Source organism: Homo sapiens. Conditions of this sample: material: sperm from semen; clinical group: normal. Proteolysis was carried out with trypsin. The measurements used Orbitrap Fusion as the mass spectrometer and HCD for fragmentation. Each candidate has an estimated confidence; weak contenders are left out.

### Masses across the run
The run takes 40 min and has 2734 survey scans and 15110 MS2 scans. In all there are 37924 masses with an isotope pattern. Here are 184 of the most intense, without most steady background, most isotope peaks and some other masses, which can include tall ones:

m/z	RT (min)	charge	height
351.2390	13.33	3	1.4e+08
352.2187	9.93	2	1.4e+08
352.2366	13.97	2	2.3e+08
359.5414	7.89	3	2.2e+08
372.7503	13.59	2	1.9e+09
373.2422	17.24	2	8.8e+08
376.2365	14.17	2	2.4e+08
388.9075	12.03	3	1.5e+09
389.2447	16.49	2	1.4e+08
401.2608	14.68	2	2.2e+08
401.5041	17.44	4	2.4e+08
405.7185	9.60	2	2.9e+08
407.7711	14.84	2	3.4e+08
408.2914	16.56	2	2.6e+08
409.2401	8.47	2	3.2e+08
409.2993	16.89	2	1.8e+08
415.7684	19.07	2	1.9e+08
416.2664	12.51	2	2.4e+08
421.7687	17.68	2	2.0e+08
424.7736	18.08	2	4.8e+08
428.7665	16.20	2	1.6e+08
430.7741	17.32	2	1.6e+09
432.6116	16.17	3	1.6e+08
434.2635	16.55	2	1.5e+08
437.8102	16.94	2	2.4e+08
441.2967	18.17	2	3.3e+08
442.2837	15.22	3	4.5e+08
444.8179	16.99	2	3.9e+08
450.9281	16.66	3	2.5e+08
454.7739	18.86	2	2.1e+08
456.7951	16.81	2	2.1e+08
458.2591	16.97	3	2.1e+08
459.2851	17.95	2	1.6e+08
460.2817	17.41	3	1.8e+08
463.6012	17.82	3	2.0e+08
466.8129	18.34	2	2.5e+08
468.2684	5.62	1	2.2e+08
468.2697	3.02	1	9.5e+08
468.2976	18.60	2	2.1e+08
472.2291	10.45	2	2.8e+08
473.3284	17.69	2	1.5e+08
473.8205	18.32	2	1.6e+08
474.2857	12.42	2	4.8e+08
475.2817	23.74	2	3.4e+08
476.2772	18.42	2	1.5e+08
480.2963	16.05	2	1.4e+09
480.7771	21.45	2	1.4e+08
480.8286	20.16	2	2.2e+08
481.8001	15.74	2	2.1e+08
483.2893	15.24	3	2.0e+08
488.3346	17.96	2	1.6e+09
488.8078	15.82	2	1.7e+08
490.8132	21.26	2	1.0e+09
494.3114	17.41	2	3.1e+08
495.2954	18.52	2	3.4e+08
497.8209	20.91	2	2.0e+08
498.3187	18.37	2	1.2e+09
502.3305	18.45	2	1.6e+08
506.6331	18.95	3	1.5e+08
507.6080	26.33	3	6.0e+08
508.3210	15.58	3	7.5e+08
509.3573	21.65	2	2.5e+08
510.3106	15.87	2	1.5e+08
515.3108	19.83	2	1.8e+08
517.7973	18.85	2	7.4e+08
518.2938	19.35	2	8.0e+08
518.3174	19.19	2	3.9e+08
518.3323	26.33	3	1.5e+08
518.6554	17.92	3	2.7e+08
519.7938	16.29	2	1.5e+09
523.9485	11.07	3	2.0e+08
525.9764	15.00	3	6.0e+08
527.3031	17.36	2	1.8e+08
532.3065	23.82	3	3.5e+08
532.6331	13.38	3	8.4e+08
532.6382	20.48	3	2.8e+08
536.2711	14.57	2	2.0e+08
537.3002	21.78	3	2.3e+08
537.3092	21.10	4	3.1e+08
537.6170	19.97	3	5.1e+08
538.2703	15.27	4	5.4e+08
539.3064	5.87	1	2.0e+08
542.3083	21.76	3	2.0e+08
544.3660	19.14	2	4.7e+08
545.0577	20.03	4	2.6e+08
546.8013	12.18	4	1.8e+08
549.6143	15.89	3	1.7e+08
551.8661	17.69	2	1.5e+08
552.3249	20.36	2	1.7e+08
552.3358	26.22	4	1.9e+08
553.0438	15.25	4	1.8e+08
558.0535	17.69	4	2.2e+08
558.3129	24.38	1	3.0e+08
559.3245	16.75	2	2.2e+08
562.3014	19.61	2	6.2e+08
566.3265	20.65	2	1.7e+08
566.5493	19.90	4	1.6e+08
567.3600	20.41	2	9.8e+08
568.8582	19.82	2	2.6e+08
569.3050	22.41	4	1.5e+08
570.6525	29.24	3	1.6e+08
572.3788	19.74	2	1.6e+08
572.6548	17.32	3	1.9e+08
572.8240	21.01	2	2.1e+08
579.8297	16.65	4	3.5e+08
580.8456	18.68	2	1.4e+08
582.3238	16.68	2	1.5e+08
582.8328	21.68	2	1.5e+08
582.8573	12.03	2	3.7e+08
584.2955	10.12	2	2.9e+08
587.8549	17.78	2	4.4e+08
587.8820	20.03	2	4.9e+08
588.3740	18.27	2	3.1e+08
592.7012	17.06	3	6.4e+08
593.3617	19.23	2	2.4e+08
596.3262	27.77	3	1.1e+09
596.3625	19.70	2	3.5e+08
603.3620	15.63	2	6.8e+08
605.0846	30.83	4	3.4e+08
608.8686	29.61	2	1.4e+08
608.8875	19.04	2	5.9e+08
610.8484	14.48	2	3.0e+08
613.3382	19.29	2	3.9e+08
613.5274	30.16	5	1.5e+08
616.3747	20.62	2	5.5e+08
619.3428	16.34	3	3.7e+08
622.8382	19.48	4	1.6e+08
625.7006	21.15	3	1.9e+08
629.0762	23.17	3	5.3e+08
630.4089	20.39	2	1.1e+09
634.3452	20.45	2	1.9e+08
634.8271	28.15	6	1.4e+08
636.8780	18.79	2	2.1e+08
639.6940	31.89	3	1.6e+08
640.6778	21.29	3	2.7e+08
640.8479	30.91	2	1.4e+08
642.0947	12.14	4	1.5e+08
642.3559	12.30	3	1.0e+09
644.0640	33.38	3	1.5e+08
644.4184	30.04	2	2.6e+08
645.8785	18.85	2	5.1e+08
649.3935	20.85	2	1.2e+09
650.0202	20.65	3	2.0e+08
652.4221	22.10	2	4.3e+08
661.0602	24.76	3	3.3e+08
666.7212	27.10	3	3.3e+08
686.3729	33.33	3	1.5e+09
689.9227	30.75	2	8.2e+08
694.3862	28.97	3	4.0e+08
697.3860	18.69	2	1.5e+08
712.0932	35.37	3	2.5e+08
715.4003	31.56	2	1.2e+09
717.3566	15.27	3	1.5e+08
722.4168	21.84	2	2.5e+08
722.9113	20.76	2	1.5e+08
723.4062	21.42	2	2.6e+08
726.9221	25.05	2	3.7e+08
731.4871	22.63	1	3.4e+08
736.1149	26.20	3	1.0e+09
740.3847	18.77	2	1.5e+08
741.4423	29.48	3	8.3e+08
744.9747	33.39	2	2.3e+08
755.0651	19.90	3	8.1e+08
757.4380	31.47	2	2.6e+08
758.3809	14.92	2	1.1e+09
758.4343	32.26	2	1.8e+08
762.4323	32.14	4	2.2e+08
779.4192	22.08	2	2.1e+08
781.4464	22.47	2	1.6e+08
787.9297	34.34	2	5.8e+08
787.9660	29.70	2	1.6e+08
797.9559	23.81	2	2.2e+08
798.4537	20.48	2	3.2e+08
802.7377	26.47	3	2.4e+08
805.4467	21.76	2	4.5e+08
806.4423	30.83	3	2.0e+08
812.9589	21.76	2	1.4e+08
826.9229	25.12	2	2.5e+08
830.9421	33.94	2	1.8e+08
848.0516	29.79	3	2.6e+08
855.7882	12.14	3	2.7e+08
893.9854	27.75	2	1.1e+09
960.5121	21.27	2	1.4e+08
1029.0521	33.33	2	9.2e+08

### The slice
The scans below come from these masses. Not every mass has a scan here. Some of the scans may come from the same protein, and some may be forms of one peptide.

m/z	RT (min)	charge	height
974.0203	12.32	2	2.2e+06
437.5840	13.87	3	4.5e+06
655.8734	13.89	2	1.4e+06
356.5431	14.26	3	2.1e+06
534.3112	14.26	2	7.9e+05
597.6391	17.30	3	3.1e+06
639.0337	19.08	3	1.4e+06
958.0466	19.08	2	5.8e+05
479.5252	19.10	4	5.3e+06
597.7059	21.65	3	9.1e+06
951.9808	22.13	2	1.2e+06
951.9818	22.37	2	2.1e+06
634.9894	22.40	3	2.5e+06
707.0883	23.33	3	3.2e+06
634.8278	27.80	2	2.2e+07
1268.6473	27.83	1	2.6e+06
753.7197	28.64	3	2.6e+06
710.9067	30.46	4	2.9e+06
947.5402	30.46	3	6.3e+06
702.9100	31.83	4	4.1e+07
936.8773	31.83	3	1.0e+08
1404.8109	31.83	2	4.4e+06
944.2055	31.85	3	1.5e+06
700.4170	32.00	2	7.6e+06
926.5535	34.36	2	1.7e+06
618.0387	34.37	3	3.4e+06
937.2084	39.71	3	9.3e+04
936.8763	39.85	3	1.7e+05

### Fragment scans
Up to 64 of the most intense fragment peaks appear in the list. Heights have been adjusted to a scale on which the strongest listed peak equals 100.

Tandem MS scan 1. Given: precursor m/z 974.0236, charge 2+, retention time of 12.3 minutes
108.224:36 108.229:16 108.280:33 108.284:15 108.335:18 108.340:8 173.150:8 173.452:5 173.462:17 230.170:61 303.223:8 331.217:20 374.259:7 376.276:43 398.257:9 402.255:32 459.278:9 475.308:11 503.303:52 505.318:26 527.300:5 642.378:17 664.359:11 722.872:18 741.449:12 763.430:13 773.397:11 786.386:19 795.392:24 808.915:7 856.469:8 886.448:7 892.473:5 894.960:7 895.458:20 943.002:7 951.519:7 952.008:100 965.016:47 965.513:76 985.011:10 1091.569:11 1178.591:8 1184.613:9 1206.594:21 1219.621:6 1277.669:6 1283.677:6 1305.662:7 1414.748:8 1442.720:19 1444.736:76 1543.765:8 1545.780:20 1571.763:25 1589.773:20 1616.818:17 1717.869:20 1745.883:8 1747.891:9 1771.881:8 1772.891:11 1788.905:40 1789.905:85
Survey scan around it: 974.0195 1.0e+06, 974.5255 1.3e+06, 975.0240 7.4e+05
Marked peaks: no ion series assigned
Ranked matches: unknown

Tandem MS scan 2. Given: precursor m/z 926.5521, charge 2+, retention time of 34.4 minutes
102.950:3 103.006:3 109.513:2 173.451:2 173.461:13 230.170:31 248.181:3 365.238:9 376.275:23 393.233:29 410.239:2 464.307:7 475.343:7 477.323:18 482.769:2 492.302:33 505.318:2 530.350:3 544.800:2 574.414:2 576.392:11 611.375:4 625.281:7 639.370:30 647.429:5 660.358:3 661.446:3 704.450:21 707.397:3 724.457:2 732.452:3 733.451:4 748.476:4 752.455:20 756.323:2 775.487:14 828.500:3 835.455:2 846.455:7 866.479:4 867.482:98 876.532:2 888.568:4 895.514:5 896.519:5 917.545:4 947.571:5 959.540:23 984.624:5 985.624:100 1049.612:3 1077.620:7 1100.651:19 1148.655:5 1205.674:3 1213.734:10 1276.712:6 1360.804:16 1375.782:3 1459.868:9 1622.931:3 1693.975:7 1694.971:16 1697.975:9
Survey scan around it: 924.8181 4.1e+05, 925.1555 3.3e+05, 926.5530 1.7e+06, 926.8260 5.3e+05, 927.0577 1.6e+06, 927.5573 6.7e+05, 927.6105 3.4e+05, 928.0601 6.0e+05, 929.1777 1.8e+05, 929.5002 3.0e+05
Marked peaks: [(376.275, "y1"), (477.323, "y2"), (576.392, "y3"), (647.429, "y4"), (704.450, "y5"), (775.487, "y6"), (888.568, "y7"), (985.624, "y8"), (1100.651, "y9"), (1213.734, "y10"), (1360.804, "y11"), (1459.868, "y12"), (393.233, "b1"), (492.302, "b2"), (639.370, "b3"), (752.455, "b4"), (867.482, "b5"), (1077.620, "b7"), (1148.655, "b8"), (1205.674, "b9"), (1276.712, "b10"), (1375.782, "b11"), (365.238, "a1"), (464.307, "a2"), (611.375, "a3"), (724.457, "a4"), (917.545, "p-H2O++"), (410.239, "int(PLAGA)"), (230.170, "whole tag")]
Ranked matches: {"[TMT6plex]-YVFLDPLAGAVTK[TMT6plex]": "very high"}
Protein: WASH complex subunit 1 (WASHC1, A8K0Z3) (or a close relative)

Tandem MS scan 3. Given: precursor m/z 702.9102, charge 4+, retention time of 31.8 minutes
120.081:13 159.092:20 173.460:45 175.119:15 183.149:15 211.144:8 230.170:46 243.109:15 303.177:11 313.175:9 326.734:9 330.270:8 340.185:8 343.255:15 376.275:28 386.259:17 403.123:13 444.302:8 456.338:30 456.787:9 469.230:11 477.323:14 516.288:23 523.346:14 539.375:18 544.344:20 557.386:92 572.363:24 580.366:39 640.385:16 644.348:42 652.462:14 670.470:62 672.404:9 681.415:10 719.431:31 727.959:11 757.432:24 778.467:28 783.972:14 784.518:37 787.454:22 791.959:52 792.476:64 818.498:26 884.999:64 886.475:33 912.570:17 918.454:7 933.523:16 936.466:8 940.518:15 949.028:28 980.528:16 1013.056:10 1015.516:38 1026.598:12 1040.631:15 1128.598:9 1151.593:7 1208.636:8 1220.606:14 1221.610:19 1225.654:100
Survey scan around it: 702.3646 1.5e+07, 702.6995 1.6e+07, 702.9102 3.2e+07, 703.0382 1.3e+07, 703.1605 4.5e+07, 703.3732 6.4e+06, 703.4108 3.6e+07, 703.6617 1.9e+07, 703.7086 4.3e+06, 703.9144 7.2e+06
Marked peaks: [(175.119, "y1"), (303.177, "y2"), (516.288, "y4"), (644.348, "y5"), (757.432, "y6"), (886.475, "y7"), (1015.516, "y8"), (1128.598, "y9"), (1225.654, "y10"), (791.959, "y11++"), (884.999, "y12++"), (949.028, "y13++"), (1013.056, "y14++"), (343.255, "b1"), (456.338, "b2"), (557.386, "b3"), (670.470, "b4"), (784.518, "b5"), (912.570, "b6"), (1040.631, "b7"), (1026.598, "b13++"), (1208.636, "y10-NH3"), (940.518, "y13-NH3++"), (539.375, "b3-H2O"), (652.462, "b4-H2O"), (783.972, "b9-NH3++"), (183.149, "int(PI-CO)"), (211.144, "int(PI)"), (243.109, "int(NQ)"), (340.185, "int(PIE)"), (469.230, "int(PIEE)"), (544.344, "int(WK[TMT6plex])"), (672.404, "int(QWK[TMT6plex])"), (159.092, "immonium W"), (230.170, "whole tag")]
Ranked matches: {"[TMT6plex]-LITINQQWK[TMT6plex]PIEELQNVQR": "very high"}
Protein: Normal mucosa of esophagus-specific gene 1 protein (NMES1, Q9C002)

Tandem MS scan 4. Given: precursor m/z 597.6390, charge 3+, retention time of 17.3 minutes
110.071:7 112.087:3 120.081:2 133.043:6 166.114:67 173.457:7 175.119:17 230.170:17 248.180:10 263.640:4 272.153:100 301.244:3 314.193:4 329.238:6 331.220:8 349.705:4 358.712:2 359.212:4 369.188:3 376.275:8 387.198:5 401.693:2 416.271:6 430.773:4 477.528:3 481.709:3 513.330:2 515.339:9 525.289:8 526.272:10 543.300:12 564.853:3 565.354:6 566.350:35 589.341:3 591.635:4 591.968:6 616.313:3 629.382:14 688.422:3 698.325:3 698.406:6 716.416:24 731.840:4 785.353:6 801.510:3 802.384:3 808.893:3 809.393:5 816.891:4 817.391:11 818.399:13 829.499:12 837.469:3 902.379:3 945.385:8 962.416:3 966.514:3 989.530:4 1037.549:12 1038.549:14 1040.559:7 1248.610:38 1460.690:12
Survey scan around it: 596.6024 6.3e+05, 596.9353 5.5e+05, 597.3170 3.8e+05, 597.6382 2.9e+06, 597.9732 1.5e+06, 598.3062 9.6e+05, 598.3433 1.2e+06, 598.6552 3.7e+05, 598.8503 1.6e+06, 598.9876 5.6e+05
Marked peaks: [(175.119, "y1"), (331.220, "y2"), (166.114, "y2++"), (543.300, "y4"), (272.153, "y4++"), (802.384, "y7"), (401.693, "y7++"), (962.416, "y8"), (481.709, "y8++"), (731.840, "y13++"), (329.238, "b1"), (416.271, "b2"), (515.339, "b3"), (629.382, "b4"), (716.416, "b5"), (829.499, "b6"), (989.530, "b7"), (1248.610, "b10"), (1460.690, "b12"), (808.893, "b13++"), (314.193, "y2-NH3"), (525.289, "y4-H2O"), (526.272, "y4-NH3"), (263.640, "y4-NH3++"), (698.325, "y6-NH3"), (785.353, "y7-NH3"), (945.385, "y8-NH3"), (698.406, "b5-H2O"), (301.244, "a1"), (688.422, "a5"), (591.635, "p-H2O+++"), (591.968, "p-NH3+++"), (369.188, "int(PDR)"), (112.087, "immonium R-NH3"), (133.043, "immonium C(cam)"), (230.170, "whole tag"), (809.393, "b13++ isotope")]
Ranked matches: {"[TMT6plex]-VSVNSLC[Carbamidomethyl]SGDPDRR": "very high"}
Protein: Copine-4 (CPNE4, Q96A23)

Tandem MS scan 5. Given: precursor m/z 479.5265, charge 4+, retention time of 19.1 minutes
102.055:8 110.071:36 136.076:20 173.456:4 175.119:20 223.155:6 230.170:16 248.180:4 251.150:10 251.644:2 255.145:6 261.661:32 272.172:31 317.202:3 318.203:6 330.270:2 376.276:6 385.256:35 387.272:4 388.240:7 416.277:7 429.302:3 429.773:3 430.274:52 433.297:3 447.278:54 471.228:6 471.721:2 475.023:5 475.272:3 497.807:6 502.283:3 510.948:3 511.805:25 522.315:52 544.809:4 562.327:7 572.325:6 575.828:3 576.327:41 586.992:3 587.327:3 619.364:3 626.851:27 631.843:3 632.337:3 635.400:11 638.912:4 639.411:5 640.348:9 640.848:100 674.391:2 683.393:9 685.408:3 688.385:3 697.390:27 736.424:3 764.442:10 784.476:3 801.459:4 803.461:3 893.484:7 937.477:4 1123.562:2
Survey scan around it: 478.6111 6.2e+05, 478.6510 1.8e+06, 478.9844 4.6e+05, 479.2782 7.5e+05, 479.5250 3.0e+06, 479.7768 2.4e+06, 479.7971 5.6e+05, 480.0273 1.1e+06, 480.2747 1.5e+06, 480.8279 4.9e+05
Marked peaks: [(175.119, "y1"), (272.172, "y2"), (385.256, "y3"), (522.315, "y4"), (261.661, "y4++"), (635.400, "y5"), (318.203, "y5++"), (764.442, "y6"), (893.484, "y7"), (317.202, "b1"), (388.240, "b2"), (502.283, "b3"), (430.274, "b4++"), (511.805, "b5++"), (576.327, "b6++"), (640.848, "b7++"), (697.390, "b8++"), (510.948, "b9+++"), (255.145, "y2-NH3"), (631.843, "b7-H2O++"), (632.337, "b7-NH3++"), (688.385, "b8-H2O++"), (475.023, "p-H2O++++"), (475.272, "p-NH3++++"), (223.155, "int(IH-CO)"), (251.150, "int(IH)"), (102.055, "immonium E"), (110.071, "immonium H"), (136.076, "immonium Y"), (230.170, "whole tag")]
Ranked matches: {"[TMT6plex]-SANK[TMT6plex]YEEIHLPR": "very high"}
Protein: Sperm-associated microtubule inner protein 10 (SPMIP10, Q6ZNM6)

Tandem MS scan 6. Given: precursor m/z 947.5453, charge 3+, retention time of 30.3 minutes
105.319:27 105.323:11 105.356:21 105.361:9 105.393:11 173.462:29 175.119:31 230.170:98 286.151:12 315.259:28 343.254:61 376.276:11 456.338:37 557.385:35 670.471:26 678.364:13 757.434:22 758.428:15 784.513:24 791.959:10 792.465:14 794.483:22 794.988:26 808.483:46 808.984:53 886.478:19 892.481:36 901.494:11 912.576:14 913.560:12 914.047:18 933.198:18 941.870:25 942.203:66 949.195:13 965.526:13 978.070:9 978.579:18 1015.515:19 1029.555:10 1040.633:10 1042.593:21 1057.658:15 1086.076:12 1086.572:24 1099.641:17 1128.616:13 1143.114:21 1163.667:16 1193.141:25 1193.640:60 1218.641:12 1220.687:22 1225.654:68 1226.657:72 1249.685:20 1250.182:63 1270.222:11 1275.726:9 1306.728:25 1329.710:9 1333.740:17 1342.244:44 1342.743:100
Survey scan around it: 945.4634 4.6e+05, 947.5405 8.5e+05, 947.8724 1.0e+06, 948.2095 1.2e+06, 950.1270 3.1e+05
Relative to scan 3, the neutral mass is about 32.00 Da heavier. The peaks in common include that scan's b6, b7, y1, y6, y7, y8, y10 and y11++. Moved by the same mass, divided by the ion's charge: that scan's b13++ to 1042.593.
Marked peaks: [(175.119, "y1"), (757.434, "y6"), (886.478, "y7"), (1015.515, "y8"), (1225.654, "y10"), (791.959, "y11++"), (1086.076, "y15++"), (1193.141, "y17++"), (1249.685, "y18++"), (343.254, "b1"), (456.338, "b2"), (557.385, "b3"), (670.471, "b4"), (784.513, "b5"), (912.576, "b6"), (1040.633, "b7"), (808.483, "b9++"), (913.560, "b11++"), (978.070, "b12++"), (1042.593, "b13++"), (1333.740, "b18++"), (286.151, "y2-NH3"), (892.481, "y12-NH3++"), (315.259, "a1"), (941.870, "p-NH3+++"), (230.170, "whole tag"), (792.465, "y11++ isotope"), (808.984, "b9++ isotope"), (942.203, "p-NH3+++ isotope"), (978.579, "b12++ isotope"), (1086.572, "y15++ isotope"), (1193.640, "y17++ isotope"), (1226.657, "y10 isotope")]
Ranked matches: {"[TMT6plex]-LITINQQW[Dioxidation]K[TMT6plex]PIEELQNVQR": "high"}
Protein: Normal mucosa of esophagus-specific gene 1 protein (NMES1, Q9C002)

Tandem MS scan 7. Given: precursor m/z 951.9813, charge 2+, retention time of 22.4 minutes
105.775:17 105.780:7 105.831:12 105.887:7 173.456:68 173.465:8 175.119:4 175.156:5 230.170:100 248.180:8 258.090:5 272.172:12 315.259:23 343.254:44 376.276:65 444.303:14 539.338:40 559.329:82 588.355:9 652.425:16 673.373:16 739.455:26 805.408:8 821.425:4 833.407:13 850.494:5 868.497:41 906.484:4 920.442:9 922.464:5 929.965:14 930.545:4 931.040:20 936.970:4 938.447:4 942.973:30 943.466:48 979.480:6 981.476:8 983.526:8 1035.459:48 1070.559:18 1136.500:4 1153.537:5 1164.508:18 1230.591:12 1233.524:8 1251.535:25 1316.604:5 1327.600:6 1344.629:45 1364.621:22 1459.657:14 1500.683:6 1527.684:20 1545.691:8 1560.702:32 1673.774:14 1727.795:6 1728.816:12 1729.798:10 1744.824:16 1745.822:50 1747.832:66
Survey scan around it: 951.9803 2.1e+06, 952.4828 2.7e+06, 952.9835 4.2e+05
Marked peaks: [(376.276, "y1"), (539.338, "y2"), (652.425, "y3"), (739.455, "y4"), (868.497, "y5"), (983.526, "y6"), (1070.559, "y7"), (1230.591, "y8"), (1344.629, "y9"), (1459.657, "y10"), (1560.702, "y11"), (343.254, "b1"), (444.303, "b2"), (559.329, "b3"), (673.373, "b4"), (833.407, "b5"), (920.442, "b6"), (1035.459, "b7"), (1164.508, "b8"), (1251.535, "b9"), (1364.621, "b10"), (1527.684, "b11"), (850.494, "y5-H2O"), (1327.600, "y9-NH3"), (1233.524, "b9-H2O"), (315.259, "a1"), (805.408, "a5"), (942.973, "p-H2O++"), (943.466, "p-NH3++"), (230.170, "whole tag")]
Ranked matches: {"[TMT6plex]-LTN[Deamidated]NC[Carbamidomethyl]SDESLYK[TMT6plex]": "very high"}
Protein: Sperm-associated microtubule inner protein 10 (SPMIP10, Q6ZNM6)

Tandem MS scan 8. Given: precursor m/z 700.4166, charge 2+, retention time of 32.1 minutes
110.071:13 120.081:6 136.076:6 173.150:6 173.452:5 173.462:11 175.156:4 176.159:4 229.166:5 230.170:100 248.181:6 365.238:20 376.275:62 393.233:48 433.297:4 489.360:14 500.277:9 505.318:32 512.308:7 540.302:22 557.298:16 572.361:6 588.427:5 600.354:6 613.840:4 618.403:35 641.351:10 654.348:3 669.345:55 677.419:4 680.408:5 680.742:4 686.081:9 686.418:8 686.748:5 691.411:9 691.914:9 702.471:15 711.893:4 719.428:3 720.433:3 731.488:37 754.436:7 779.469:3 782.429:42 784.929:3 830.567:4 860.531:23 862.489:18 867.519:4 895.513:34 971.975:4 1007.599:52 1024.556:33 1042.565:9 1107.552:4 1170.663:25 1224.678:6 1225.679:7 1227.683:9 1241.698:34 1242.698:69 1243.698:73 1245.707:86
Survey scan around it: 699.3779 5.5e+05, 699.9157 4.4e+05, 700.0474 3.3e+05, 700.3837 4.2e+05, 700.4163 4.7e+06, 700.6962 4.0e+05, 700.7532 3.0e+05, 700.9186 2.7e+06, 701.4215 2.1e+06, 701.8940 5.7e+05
Marked peaks: [(376.275, "y1"), (505.318, "y2"), (618.403, "y3"), (731.488, "y4"), (860.531, "y5"), (1007.599, "y6"), (393.233, "b1"), (540.302, "b2"), (669.345, "b3"), (782.429, "b4"), (895.513, "b5"), (1024.556, "b6"), (365.238, "a1"), (512.308, "a2"), (641.351, "a3"), (754.436, "a4"), (867.519, "a5"), (691.411, "p-H2O++"), (120.081, "immonium F"), (136.076, "immonium Y"), (230.170, "whole tag"), (691.914, "p-H2O++ isotope")]
Ranked matches: {"[TMT6plex]-YFELLEK[TMT6plex]": "very high"}
Protein: Cation channel sperm-associated protein 2 (CATSPER2, Q96P56)

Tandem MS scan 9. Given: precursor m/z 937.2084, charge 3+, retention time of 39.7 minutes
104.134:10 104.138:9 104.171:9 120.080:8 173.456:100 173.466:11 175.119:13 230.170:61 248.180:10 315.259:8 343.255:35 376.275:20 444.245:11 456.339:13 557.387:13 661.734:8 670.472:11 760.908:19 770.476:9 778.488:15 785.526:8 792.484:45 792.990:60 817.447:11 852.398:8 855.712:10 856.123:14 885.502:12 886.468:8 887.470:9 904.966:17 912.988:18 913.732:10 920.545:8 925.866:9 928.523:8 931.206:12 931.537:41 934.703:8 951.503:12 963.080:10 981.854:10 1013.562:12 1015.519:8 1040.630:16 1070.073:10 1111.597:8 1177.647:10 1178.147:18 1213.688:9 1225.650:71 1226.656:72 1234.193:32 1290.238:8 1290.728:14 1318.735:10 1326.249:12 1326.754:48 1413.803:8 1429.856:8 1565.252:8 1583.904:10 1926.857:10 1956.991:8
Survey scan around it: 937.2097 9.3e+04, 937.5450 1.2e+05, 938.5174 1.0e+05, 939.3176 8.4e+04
Marked peaks: [(175.119, "y1"), (886.468, "y7"), (1015.519, "y8"), (1225.650, "y10"), (1070.073, "y15++"), (343.255, "b1"), (456.339, "b2"), (557.387, "b3"), (670.472, "b4"), (1040.630, "b7"), (792.484, "b9++"), (315.259, "a1"), (931.206, "p-NH3+++"), (230.170, "whole tag"), (792.990, "b9++ isotope"), (887.470, "y7 isotope"), (931.537, "p-NH3+++ isotope"), (1226.656, "y10 isotope")]
Ranked matches: {"[TMT6plex]-LITINQQWK[TMT6plex]PIEELQNVQR selected as M+1": "low", "[TMT6plex]-LITINQQWK[TMT6plex]PIEELQN[Deamidated]VQR": "very low", "[TMT6plex]-LITINQQWK[TMT6plex]PIEELQNVQ[Deamidated]R": "very low", "[TMT6plex]-LITINQQWK[TMT6plex]PIEELQ[Deamidated]NVQR": "very low"}
Protein: Normal mucosa of esophagus-specific gene 1 protein (NMES1, Q9C002), if the peptide is right

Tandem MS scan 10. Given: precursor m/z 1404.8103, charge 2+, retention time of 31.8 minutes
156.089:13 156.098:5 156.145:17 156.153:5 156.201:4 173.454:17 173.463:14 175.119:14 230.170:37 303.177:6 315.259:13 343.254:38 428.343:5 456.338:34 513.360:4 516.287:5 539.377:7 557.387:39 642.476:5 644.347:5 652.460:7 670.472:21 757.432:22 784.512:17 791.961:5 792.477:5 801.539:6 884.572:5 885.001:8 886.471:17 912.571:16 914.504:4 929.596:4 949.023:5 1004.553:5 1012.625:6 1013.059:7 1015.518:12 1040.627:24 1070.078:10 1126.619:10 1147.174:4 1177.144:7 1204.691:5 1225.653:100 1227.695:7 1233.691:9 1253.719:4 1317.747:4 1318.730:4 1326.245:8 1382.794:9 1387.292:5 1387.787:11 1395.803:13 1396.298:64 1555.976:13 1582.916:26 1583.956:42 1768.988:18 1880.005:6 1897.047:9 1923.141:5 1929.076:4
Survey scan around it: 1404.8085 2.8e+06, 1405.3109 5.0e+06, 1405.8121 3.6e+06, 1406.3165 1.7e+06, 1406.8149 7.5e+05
The same neutral mass as scan 3, in a different charge state and at about the same time. The peaks in common include that scan's y6, y7, y8, y10, y11++, y12++, y13++ and y14++.
Marked peaks: [(175.119, "y1"), (303.177, "y2"), (516.287, "y4"), (644.347, "y5"), (757.432, "y6"), (886.471, "y7"), (1015.518, "y8"), (1225.653, "y10"), (1582.916, "y11"), (791.961, "y11++"), (1768.988, "y12"), (885.001, "y12++"), (1897.047, "y13"), (949.023, "y13++"), (1013.059, "y14++"), (1070.078, "y15++"), (1126.619, "y16++"), (1177.144, "y17++"), (1233.691, "y18++"), (343.254, "b1"), (456.338, "b2"), (557.387, "b3"), (670.472, "b4"), (784.512, "b5"), (912.571, "b6"), (1040.627, "b7"), (1583.956, "b9"), (792.477, "b9++"), (1923.141, "b12"), (1147.174, "b15++"), (1253.719, "b17++"), (1317.747, "b18++"), (1880.005, "y13-NH3"), (1004.553, "y14-NH3++"), (539.377, "b3-H2O"), (652.460, "b4-H2O"), (315.259, "a1"), (428.343, "a2"), (642.476, "a4"), (884.572, "a6"), (1555.976, "a9"), (1395.803, "p-H2O++"), (1396.298, "p-NH3++"), (230.170, "whole tag")]
Ranked matches: {"[TMT6plex]-LITINQQWK[TMT6plex]PIEELQNVQR": "very high"}
Protein: Normal mucosa of esophagus-specific gene 1 protein (NMES1, Q9C002)

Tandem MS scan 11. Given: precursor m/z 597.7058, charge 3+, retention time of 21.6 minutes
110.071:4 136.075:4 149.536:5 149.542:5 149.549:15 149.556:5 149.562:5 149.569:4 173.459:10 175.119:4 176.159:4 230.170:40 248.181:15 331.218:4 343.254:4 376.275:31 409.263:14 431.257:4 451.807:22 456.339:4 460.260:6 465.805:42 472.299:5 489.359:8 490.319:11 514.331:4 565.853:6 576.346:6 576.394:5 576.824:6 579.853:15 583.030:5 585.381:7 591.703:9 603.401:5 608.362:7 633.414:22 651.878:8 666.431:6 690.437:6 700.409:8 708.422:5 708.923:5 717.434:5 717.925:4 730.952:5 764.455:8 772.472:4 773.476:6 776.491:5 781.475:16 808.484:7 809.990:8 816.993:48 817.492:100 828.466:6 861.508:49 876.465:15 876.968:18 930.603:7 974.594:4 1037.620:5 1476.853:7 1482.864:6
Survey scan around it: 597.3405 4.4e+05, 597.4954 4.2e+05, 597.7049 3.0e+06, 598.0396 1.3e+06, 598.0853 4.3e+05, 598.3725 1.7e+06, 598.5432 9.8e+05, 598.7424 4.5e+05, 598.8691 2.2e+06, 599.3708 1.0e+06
Marked peaks: [(376.275, "y1"), (489.359, "y2"), (576.394, "y3"), (633.414, "y4"), (764.455, "y5"), (861.508, "y6"), (431.257, "y6++"), (974.594, "y7"), (666.431, "y8++"), (730.952, "y9++"), (331.218, "b1"), (460.260, "b2"), (409.263, "b3++"), (930.603, "b4"), (465.805, "b4++"), (514.331, "b5++"), (579.853, "b6++"), (608.362, "b7++"), (651.878, "b8++"), (708.422, "b9++"), (591.703, "p-H2O+++"), (230.170, "whole tag"), (708.923, "b9++ isotope")]
Ranked matches: {"[TMT6plex]-TEK[TMT6plex]LPMGSIK[TMT6plex]": "very high"}
Protein: Ubiquitin domain-containing protein UBFD1 (UBFD1, O14562)

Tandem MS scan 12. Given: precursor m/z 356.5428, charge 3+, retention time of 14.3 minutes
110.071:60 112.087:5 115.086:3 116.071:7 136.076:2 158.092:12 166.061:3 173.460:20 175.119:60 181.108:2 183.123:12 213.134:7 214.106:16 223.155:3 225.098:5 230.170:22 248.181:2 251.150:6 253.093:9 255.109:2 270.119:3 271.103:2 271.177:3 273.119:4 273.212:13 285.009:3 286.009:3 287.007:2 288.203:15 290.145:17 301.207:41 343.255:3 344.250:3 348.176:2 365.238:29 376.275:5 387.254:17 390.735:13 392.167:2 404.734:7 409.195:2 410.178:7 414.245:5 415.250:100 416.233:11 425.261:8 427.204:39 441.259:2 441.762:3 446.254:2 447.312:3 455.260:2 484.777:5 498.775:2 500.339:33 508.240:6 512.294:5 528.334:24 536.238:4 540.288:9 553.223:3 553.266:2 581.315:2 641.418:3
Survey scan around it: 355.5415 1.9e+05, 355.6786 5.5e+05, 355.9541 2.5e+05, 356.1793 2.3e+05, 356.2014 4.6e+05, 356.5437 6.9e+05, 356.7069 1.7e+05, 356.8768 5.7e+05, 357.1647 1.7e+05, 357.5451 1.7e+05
Marked peaks: [(175.119, "y1"), (290.145, "y2"), (427.204, "y3"), (214.106, "y3++"), (540.288, "y4"), (301.207, "b1"), (415.250, "b2"), (528.334, "b3"), (641.418, "b4"), (158.092, "y1-NH3"), (273.119, "y2-NH3"), (409.195, "y3-H2O"), (410.178, "y3-NH3"), (273.212, "a1"), (387.254, "a2"), (500.339, "a3"), (223.155, "int(LH-CO)"), (225.098, "int(HD-CO)"), (251.150, "int(LH)"), (253.093, "int(HD)"), (110.071, "immonium H"), (112.087, "immonium R-NH3"), (230.170, "whole tag")]
Ranked matches: {"[TMT6plex]-ANLLHDR": "very high"}
Protein: Protein EFR3 homolog A (EFR3A, Q14156)

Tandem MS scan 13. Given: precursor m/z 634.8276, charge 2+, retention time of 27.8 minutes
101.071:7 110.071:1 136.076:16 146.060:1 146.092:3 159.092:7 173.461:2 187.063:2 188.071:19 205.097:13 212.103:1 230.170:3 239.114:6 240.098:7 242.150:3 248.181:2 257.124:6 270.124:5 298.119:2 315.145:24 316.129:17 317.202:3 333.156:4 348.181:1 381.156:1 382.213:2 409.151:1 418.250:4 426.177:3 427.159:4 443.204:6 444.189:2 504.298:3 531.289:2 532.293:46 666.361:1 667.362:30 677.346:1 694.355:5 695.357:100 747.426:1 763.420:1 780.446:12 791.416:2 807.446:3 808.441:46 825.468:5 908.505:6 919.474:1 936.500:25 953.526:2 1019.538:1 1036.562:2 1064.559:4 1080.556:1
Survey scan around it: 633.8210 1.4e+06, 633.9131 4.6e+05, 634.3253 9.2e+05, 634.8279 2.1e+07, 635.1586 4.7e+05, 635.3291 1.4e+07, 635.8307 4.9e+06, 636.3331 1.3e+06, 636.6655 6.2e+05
Marked peaks: [(205.097, "y1"), (333.156, "y2"), (317.202, "b1"), (418.250, "b2"), (532.293, "b3"), (695.357, "b4"), (808.441, "b5"), (936.500, "b6"), (1064.559, "b7"), (315.145, "y2-H2O"), (316.129, "y2-NH3"), (443.204, "y3-H2O"), (444.189, "y3-NH3"), (677.346, "b4-H2O"), (791.416, "b5-NH3"), (919.474, "b6-NH3"), (504.298, "a3"), (667.362, "a4"), (780.446, "a5"), (908.505, "a6"), (1036.562, "a7"), (242.150, "int(IQ)"), (257.124, "int(QQ)"), (101.071, "immonium Q"), (136.076, "immonium Y"), (159.092, "immonium W"), (230.170, "whole tag")]
Ranked matches: {"[TMT6plex]-STNYIQQW": "very high"}
Protein: Coiled-coil domain-containing protein 200 (CCDC200, A0A1B0GVQ3)

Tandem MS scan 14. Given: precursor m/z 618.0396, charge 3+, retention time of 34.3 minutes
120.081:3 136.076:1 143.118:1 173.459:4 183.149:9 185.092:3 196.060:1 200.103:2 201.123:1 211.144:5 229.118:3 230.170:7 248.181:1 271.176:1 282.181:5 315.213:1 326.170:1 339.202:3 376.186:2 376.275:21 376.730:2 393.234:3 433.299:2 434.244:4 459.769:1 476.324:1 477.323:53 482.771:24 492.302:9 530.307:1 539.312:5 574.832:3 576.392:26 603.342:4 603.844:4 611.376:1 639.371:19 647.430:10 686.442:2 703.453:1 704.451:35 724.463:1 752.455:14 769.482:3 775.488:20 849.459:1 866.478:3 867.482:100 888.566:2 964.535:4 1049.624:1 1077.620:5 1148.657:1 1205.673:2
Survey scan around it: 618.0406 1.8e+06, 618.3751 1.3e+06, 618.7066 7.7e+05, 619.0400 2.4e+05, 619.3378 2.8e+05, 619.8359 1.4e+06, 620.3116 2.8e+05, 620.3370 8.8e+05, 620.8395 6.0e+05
Same neutral mass as scan 2, at another charge and at about the same time. Shared peaks include scan 2's b9, y1, y2, y3, y4, y5, y6 and y7.
Marked peaks: [(376.275, "y1"), (477.323, "y2"), (576.392, "y3"), (647.430, "y4"), (704.451, "y5"), (775.488, "y6"), (888.566, "y7"), (393.234, "b1"), (492.302, "b2"), (639.371, "b3"), (752.455, "b4"), (867.482, "b5"), (964.535, "b6"), (1077.620, "b7"), (1148.657, "b8"), (1205.673, "b9"), (315.213, "y4-H2O++"), (686.442, "y5-H2O"), (611.376, "a3"), (724.463, "a4"), (1049.624, "a7"), (183.149, "int(PL-CO)"), (200.103, "int(AGA)"), (201.123, "int(VT)"), (211.144, "int(PL)"), (229.118, "int(LD)"), (282.181, "int(PLA)"), (326.170, "int(LDP)"), (339.202, "int(PLAG)"), (376.186, "int(FLD)"), (120.081, "immonium F"), (136.076, "immonium Y"), (230.170, "whole tag")]
Ranked matches: {"[TMT6plex]-YVFLDPLAGAVTK[TMT6plex]": "very high"}
Protein: WASH complex subunit 1 (WASHC1, A8K0Z3) (or a close relative)

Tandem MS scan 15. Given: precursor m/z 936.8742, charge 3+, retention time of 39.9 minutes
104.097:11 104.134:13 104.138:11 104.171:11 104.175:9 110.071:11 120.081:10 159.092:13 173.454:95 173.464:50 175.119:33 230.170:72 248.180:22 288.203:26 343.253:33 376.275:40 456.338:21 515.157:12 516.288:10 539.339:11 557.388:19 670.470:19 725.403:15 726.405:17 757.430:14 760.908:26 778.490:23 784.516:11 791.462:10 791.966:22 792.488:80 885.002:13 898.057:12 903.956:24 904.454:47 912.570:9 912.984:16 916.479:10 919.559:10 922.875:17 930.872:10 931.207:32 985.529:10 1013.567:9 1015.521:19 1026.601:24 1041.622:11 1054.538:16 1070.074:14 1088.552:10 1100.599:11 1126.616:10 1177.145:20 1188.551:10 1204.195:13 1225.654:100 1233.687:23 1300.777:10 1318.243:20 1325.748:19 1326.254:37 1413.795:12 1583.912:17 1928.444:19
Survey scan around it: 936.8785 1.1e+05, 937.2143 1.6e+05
The same neutral mass as scan 10, in a different charge state, but 8 min later. The peaks in common include scan 10's y8, y10, y11++, y12++, y15++, y16++, y17++ and y18++.
Marked peaks: [(175.119, "y1"), (516.288, "y4"), (757.430, "y6"), (1015.521, "y8"), (1225.654, "y10"), (791.966, "y11++"), (885.002, "y12++"), (1070.074, "y15++"), (1126.616, "y16++"), (1177.145, "y17++"), (1233.687, "y18++"), (343.253, "b1"), (456.338, "b2"), (557.388, "b3"), (670.470, "b4"), (784.516, "b5"), (912.570, "b6"), (792.488, "b9++"), (1026.601, "b13++"), (1204.195, "b16++"), (930.872, "p-H2O+++"), (931.207, "p-NH3+++"), (159.092, "immonium W"), (230.170, "whole tag")]
Ranked matches: {"[TMT6plex]-LITINQQWK[TMT6plex]PIEELQNVQR": "very high"}
Protein: Normal mucosa of esophagus-specific gene 1 protein (NMES1, Q9C002)

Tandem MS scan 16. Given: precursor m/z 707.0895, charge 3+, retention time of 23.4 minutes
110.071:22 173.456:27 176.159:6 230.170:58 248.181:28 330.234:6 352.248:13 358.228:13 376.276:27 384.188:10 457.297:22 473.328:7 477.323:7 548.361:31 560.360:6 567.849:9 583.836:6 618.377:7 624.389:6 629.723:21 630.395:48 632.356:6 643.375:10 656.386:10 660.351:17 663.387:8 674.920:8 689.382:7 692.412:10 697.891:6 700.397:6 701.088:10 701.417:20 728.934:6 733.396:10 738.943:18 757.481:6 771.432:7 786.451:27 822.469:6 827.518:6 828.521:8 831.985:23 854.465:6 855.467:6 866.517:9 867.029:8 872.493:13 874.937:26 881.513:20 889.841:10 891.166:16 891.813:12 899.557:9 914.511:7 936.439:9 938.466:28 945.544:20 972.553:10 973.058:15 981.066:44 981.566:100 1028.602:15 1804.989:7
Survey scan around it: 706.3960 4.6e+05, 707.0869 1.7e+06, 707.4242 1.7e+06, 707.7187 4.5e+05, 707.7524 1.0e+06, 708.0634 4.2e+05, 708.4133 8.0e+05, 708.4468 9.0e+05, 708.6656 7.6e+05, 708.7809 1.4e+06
Marked peaks: [(376.276, "y1"), (477.323, "y2"), (548.361, "y3"), (663.387, "y4"), (567.849, "y6++"), (624.389, "y7++"), (674.920, "y8++"), (738.943, "y10++"), (831.985, "y11++"), (881.513, "y12++"), (358.228, "b2"), (457.297, "b3"), (643.375, "b4"), (700.397, "b5"), (771.432, "b6"), (728.934, "b10++"), (786.451, "b11++"), (854.465, "b7-H2O"), (330.234, "a2"), (701.088, "p-H2O+++"), (701.417, "p-NH3+++"), (230.170, "whole tag"), (855.467, "b7-H2O isotope")]
Ranked matches: {"[TMT6plex]-GAVWGATLNK[TMT6plex]DATK[TMT6plex]": "very high"}
Protein: Serine-threonine kinase receptor-associated protein (STRAP, Q9Y3F4)

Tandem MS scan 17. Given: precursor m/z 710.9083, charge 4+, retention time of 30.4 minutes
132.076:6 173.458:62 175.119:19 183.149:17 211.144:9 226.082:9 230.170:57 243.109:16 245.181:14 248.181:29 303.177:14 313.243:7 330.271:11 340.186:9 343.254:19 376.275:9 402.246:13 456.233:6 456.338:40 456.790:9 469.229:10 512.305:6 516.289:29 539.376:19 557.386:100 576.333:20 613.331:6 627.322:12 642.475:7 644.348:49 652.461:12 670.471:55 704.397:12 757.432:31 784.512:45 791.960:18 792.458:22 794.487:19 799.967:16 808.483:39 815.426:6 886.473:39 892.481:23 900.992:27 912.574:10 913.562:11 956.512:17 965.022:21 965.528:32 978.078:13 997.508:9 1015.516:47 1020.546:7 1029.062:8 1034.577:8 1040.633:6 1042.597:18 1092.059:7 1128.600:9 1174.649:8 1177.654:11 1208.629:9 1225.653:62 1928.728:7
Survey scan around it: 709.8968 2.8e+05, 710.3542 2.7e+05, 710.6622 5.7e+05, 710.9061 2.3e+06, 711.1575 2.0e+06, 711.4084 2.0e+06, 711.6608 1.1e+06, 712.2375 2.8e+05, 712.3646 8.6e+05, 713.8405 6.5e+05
Same neutral mass as scan 6, in a different charge state and at about the same time. The peaks in common include that scan's b12++, b13++, y1, y6, y7, y8, y10 and y11++.
Marked peaks: [(175.119, "y1"), (303.177, "y2"), (402.246, "y3"), (516.289, "y4"), (644.348, "y5"), (757.432, "y6"), (886.473, "y7"), (1015.516, "y8"), (1128.600, "y9"), (1225.653, "y10"), (613.331, "y10++"), (791.960, "y11++"), (900.992, "y12++"), (965.022, "y13++"), (343.254, "b1"), (456.338, "b2"), (557.386, "b3"), (670.471, "b4"), (784.512, "b5"), (912.574, "b6"), (1040.633, "b7"), (808.483, "b9++"), (978.078, "b12++"), (1042.597, "b13++"), (627.322, "y5-NH3"), (997.508, "y8-H2O"), (1208.629, "y10-NH3"), (892.481, "y12-NH3++"), (956.512, "y13-NH3++"), (1020.546, "y14-NH3++"), (539.376, "b3-H2O"), (652.461, "b4-H2O"), (799.967, "b9-NH3++"), (642.475, "a4"), (183.149, "int(PI-CO)"), (211.144, "int(PI)"), (243.109, "int(NQ)"), (340.186, "int(PIE)"), (469.229, "int(PIEE)"), (576.333, "int(W[Dioxidation]K[TMT6plex])"), (704.397, "int(QW[Dioxidation]K[TMT6plex])"), (230.170, "whole tag"), (792.458, "y11++ isotope"), (965.528, "y13++ isotope")]
Ranked matches: {"[TMT6plex]-LITINQQW[Dioxidation]K[TMT6plex]PIEELQNVQR": "high"}
Protein: Normal mucosa of esophagus-specific gene 1 protein (NMES1, Q9C002)

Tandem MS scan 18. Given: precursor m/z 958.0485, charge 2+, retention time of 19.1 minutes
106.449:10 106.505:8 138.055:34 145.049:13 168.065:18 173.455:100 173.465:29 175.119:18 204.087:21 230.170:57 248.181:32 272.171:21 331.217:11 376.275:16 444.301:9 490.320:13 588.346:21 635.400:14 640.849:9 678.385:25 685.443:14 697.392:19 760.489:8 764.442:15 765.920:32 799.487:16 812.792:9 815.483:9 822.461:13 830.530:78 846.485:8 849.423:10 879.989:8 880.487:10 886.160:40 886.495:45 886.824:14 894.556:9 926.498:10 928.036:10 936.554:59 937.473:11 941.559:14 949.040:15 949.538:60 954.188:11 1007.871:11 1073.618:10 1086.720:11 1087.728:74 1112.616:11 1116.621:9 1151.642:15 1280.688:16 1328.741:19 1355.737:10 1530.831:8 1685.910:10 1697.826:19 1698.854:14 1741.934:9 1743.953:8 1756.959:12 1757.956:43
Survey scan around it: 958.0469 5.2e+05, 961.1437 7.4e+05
Same neutral mass as scan 5, in a different charge state and at about the same time. Recurring here: that scan's b7++, b8++, y1, y2, y5 and y6.
Marked peaks: [(175.119, "y1"), (272.171, "y2"), (635.400, "y5"), (764.442, "y6"), (1151.642, "b6"), (1280.688, "b7"), (640.849, "b7++"), (697.392, "b8++"), (1530.831, "b9"), (765.920, "b9++"), (822.461, "b10++"), (949.040, "p-H2O++"), (949.538, "p-NH3++"), (230.170, "whole tag")]
Ranked matches: {"[TMT6plex]-SANK[TMT6plex]YEEIHLPR": "very high"}
Protein: Sperm-associated microtubule inner protein 10 (SPMIP10, Q6ZNM6)

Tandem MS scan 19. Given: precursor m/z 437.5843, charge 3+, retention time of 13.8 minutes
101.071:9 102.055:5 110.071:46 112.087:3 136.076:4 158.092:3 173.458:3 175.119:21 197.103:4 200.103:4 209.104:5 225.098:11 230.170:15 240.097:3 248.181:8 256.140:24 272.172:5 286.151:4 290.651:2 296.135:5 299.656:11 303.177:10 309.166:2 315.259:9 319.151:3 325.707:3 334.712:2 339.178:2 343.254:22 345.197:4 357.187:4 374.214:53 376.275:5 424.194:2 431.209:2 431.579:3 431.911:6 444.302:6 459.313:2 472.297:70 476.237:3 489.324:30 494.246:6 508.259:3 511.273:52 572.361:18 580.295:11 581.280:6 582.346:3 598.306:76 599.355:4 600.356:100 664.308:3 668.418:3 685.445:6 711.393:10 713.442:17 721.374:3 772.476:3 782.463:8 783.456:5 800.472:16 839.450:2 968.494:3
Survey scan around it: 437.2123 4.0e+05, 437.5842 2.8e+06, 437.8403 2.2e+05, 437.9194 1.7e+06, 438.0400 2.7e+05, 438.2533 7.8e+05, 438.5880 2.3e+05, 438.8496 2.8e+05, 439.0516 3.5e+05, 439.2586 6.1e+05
Marked peaks: [(175.119, "y1"), (303.177, "y2"), (374.214, "y3"), (511.273, "y4"), (256.140, "y4++"), (598.306, "y5"), (299.656, "y5++"), (711.393, "y6"), (839.450, "y7"), (968.494, "y8"), (343.254, "b1"), (472.297, "b2"), (600.356, "b3"), (713.442, "b4"), (800.472, "b5"), (158.092, "y1-NH3"), (286.151, "y2-NH3"), (357.187, "y3-NH3"), (494.246, "y4-NH3"), (580.295, "y5-H2O"), (581.280, "y5-NH3"), (290.651, "y5-H2O++"), (476.237, "y8-NH3++"), (582.346, "b3-H2O"), (782.463, "b5-H2O"), (315.259, "a1"), (444.302, "a2"), (572.361, "a3"), (685.445, "a4"), (772.476, "a5"), (431.579, "p-H2O+++"), (431.911, "p-NH3+++"), (197.103, "int(SH-CO)"), (200.103, "int(AQ)"), (209.104, "int(HA)"), (225.098, "int(SH)"), (296.135, "int(SHA)"), (424.194, "int(SHAQ)"), (101.071, "immonium Q"), (102.055, "immonium E"), (110.071, "immonium H"), (112.087, "immonium R-NH3"), (230.170, "whole tag")]
Ranked matches: {"[TMT6plex]-IEQISHAQR": "very high"}
Protein: Cation channel sperm-associated protein 2 (CATSPER2, Q96P56)

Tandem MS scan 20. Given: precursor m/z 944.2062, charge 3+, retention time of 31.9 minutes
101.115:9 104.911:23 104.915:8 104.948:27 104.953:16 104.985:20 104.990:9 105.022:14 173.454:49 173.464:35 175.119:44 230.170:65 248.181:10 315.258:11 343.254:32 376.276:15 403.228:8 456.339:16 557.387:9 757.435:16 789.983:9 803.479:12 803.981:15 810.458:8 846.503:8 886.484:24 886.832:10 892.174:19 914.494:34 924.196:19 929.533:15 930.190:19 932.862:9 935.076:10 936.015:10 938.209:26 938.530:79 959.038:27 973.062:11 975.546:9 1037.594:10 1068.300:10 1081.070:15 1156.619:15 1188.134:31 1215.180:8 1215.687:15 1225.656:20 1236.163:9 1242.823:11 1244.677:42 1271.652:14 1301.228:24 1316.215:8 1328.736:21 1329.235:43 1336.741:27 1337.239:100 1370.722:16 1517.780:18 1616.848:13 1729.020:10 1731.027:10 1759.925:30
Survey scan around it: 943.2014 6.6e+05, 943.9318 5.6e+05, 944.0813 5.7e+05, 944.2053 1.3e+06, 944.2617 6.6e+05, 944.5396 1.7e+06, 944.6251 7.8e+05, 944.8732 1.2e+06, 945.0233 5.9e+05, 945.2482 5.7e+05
Marked peaks: no ion series assigned
Ranked matches: none found

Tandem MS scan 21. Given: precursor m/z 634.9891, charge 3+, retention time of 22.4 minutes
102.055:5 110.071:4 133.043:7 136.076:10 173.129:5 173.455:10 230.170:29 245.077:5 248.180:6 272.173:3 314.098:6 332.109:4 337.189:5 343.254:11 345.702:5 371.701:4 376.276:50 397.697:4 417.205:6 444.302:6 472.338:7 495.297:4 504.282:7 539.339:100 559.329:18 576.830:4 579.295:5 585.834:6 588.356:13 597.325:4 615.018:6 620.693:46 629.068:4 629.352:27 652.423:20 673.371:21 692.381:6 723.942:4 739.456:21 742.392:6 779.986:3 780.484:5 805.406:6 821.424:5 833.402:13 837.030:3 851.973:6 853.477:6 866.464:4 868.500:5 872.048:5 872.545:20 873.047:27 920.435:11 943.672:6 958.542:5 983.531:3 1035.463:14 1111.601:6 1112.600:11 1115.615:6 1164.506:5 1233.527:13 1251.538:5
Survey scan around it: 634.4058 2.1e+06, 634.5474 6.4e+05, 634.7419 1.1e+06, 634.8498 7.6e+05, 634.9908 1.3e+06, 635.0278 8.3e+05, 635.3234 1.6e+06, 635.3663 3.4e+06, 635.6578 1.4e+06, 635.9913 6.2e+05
The same neutral mass as scan 7, in a different charge state and at about the same time. The peaks in common include scan 7's b8, b9, y1, y2, y3, y4, y5 and y6.
Marked peaks: [(376.276, "y1"), (539.339, "y2"), (652.423, "y3"), (739.456, "y4"), (868.500, "y5"), (983.531, "y6"), (343.254, "b1"), (444.302, "b2"), (559.329, "b3"), (673.371, "b4"), (833.402, "b5"), (920.435, "b6"), (1035.463, "b7"), (1164.506, "b8"), (1251.538, "b9"), (1233.527, "b9-H2O"), (805.406, "a5"), (245.077, "int(DE)"), (314.098, "int(SDE-H2O)"), (332.109, "int(SDE)"), (102.055, "immonium E"), (133.043, "immonium C(cam)"), (136.076, "immonium Y"), (230.170, "whole tag")]
Ranked matches: {"[TMT6plex]-LTN[Deamidated]NC[Carbamidomethyl]SDESLYK[TMT6plex]": "very high"}
Protein: Sperm-associated microtubule inner protein 10 (SPMIP10, Q6ZNM6)

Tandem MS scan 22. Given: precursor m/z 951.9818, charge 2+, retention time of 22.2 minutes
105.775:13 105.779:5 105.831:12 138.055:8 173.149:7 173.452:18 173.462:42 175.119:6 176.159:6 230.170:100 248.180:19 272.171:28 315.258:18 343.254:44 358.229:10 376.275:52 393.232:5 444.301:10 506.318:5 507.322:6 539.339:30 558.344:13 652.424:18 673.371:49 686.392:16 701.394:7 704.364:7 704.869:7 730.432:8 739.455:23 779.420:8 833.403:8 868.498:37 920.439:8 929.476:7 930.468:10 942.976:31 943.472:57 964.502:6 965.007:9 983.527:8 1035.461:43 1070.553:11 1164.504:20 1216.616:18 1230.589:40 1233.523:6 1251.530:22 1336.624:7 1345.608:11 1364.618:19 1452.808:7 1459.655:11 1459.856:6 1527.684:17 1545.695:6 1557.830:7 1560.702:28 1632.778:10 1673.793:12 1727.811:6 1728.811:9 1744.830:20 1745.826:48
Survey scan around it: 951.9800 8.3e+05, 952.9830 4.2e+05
The same precursor as scan 7 and at about the same time. A modification may sit on another residue here, which would move the fragments between the two sites. Recurring here: that scan's y3, y4, y5, y6, y7, y8, y10 and y11.
Marked peaks: [(376.275, "y1"), (539.339, "y2"), (652.424, "y3"), (739.455, "y4"), (868.498, "y5"), (983.527, "y6"), (1070.553, "y7"), (1230.589, "y8"), (1345.608, "y9"), (1459.655, "y10"), (1560.702, "y11"), (343.254, "b1"), (444.301, "b2"), (558.344, "b3"), (673.371, "b4"), (833.403, "b5"), (920.439, "b6"), (1035.461, "b7"), (1164.504, "b8"), (1251.530, "b9"), (1364.618, "b10"), (1527.684, "b11"), (1233.523, "b9-H2O"), (315.258, "a1"), (1336.624, "a10"), (942.976, "p-H2O++"), (943.472, "p-NH3++"), (230.170, "whole tag")]
Ranked matches: {"[TMT6plex]-LTNN[Deamidated]C[Carbamidomethyl]SDESLYK[TMT6plex]": "very high"}
Protein: Sperm-associated microtubule inner protein 10 (SPMIP10, Q6ZNM6)

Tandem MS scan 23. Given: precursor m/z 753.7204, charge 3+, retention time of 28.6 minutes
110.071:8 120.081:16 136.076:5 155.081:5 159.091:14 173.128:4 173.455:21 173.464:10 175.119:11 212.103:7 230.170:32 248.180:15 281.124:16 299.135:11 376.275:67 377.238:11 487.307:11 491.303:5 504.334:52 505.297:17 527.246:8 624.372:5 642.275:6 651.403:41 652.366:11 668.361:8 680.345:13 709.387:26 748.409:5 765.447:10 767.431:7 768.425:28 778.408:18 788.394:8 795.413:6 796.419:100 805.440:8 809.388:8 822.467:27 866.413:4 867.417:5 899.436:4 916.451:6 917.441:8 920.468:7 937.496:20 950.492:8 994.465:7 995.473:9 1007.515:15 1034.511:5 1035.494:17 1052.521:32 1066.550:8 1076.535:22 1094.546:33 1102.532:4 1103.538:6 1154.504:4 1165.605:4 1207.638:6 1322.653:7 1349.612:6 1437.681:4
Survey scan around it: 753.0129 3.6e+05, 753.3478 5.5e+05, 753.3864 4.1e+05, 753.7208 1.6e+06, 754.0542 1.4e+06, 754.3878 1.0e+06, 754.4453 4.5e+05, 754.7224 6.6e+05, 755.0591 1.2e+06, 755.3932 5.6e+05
Marked peaks: [(376.275, "y1"), (504.334, "y2"), (651.403, "y3"), (765.447, "y4"), (822.467, "y5"), (937.496, "y6"), (1052.521, "y7"), (1165.605, "y8"), (377.238, "b1"), (505.297, "b2"), (652.366, "b3"), (709.387, "b4"), (796.419, "b5"), (950.492, "b7"), (1007.515, "b8"), (1094.546, "b9"), (1207.638, "b10"), (1322.653, "b11"), (1437.681, "b12"), (487.307, "y2-NH3"), (805.440, "y5-NH3"), (920.468, "y6-NH3"), (1034.511, "y7-H2O"), (1035.494, "y7-NH3"), (778.408, "b5-H2O"), (1076.535, "b9-H2O"), (624.372, "a3"), (768.425, "a5"), (1066.550, "a9"), (155.081, "int(PG)"), (212.103, "int(PGG)"), (299.135, "int(GSPG)"), (527.246, "int(PGGSID)"), (120.081, "immonium F"), (230.170, "whole tag")]
Ranked matches: {"[TMT6plex]-FQFGSPGGSIDDGNFQK[TMT6plex]": "very high"}
Protein: Disintegrin and metalloproteinase domain-containing protein 18 (ADAM18, Q9Y3Q7)

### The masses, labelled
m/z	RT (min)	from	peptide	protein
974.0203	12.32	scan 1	unknown	-
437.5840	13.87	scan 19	[TMT6plex]-IEQISHAQR	CATSPER2
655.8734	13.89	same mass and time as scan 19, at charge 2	[TMT6plex]-IEQISHAQR	CATSPER2
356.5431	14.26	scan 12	[TMT6plex]-ANLLHDR	EFR3A
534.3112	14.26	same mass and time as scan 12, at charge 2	[TMT6plex]-ANLLHDR	EFR3A
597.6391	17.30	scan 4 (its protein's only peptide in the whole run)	[TMT6plex]-VSVNSLC[Carbamidomethyl]SGDPDRR	CPNE4 (rests on one peptide)
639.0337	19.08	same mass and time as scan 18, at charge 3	[TMT6plex]-SANK[TMT6plex]YEEIHLPR	SPMIP10
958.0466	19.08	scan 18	[TMT6plex]-SANK[TMT6plex]YEEIHLPR	SPMIP10
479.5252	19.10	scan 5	[TMT6plex]-SANK[TMT6plex]YEEIHLPR	SPMIP10
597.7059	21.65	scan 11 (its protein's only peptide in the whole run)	[TMT6plex]-TEK[TMT6plex]LPMGSIK[TMT6plex]	UBFD1 (rests on one peptide)
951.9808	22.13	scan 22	[TMT6plex]-LTNN[Deamidated]C[Carbamidomethyl]SDESLYK[TMT6plex]	SPMIP10
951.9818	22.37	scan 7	[TMT6plex]-LTN[Deamidated]NC[Carbamidomethyl]SDESLYK[TMT6plex]	SPMIP10
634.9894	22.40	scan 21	[TMT6plex]-LTN[Deamidated]NC[Carbamidomethyl]SDESLYK[TMT6plex]	SPMIP10
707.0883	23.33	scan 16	[TMT6plex]-GAVWGATLNK[TMT6plex]DATK[TMT6plex]	STRAP
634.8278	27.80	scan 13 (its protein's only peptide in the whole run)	[TMT6plex]-STNYIQQW	CCDC200 (rests on one peptide)
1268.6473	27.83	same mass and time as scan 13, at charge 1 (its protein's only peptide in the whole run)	[TMT6plex]-STNYIQQW	CCDC200 (rests on one peptide)
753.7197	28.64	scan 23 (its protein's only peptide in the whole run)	[TMT6plex]-FQFGSPGGSIDDGNFQK[TMT6plex]	ADAM18 (rests on one peptide)
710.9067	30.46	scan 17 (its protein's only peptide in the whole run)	[TMT6plex]-LITINQQW[Dioxidation]K[TMT6plex]PIEELQNVQR	NMES1 (rests on one peptide)
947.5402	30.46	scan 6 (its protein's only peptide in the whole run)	[TMT6plex]-LITINQQW[Dioxidation]K[TMT6plex]PIEELQNVQR	NMES1 (rests on one peptide)
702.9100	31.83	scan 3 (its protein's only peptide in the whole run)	[TMT6plex]-LITINQQWK[TMT6plex]PIEELQNVQR	NMES1 (rests on one peptide)
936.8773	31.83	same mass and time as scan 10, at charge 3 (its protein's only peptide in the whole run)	[TMT6plex]-LITINQQWK[TMT6plex]PIEELQNVQR	NMES1 (rests on one peptide)
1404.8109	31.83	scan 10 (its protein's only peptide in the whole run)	[TMT6plex]-LITINQQWK[TMT6plex]PIEELQNVQR	NMES1 (rests on one peptide)
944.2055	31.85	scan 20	unknown	-
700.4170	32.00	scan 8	[TMT6plex]-YFELLEK[TMT6plex]	CATSPER2
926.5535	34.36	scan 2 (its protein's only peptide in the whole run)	[TMT6plex]-YVFLDPLAGAVTK[TMT6plex]	WASHC1 (or a close relative) (rests on one peptide)
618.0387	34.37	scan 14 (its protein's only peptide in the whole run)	[TMT6plex]-YVFLDPLAGAVTK[TMT6plex]	WASHC1 (or a close relative) (rests on one peptide)
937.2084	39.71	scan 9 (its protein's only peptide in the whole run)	[TMT6plex]-LITINQQWK[TMT6plex]PIEELQNVQR selected as M+1 (only a guess)	NMES1, if the peptide is right (rests on one peptide)
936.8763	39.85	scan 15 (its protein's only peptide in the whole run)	[TMT6plex]-LITINQQWK[TMT6plex]PIEELQNVQR	NMES1 (rests on one peptide)

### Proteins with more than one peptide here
- Scans 5, 7, 18, 21 and 22: 2 peptides of Sperm-associated microtubule inner protein 10 (SPMIP10, Q6ZNM6). These scans cover residues 14-37 of its 134 residues.
- Scans 8 and 19: 2 peptides of Cation channel sperm-associated protein 2 (CATSPER2, Q96P56). These scans cover residues 74-82 and 499-505 of its 530 residues.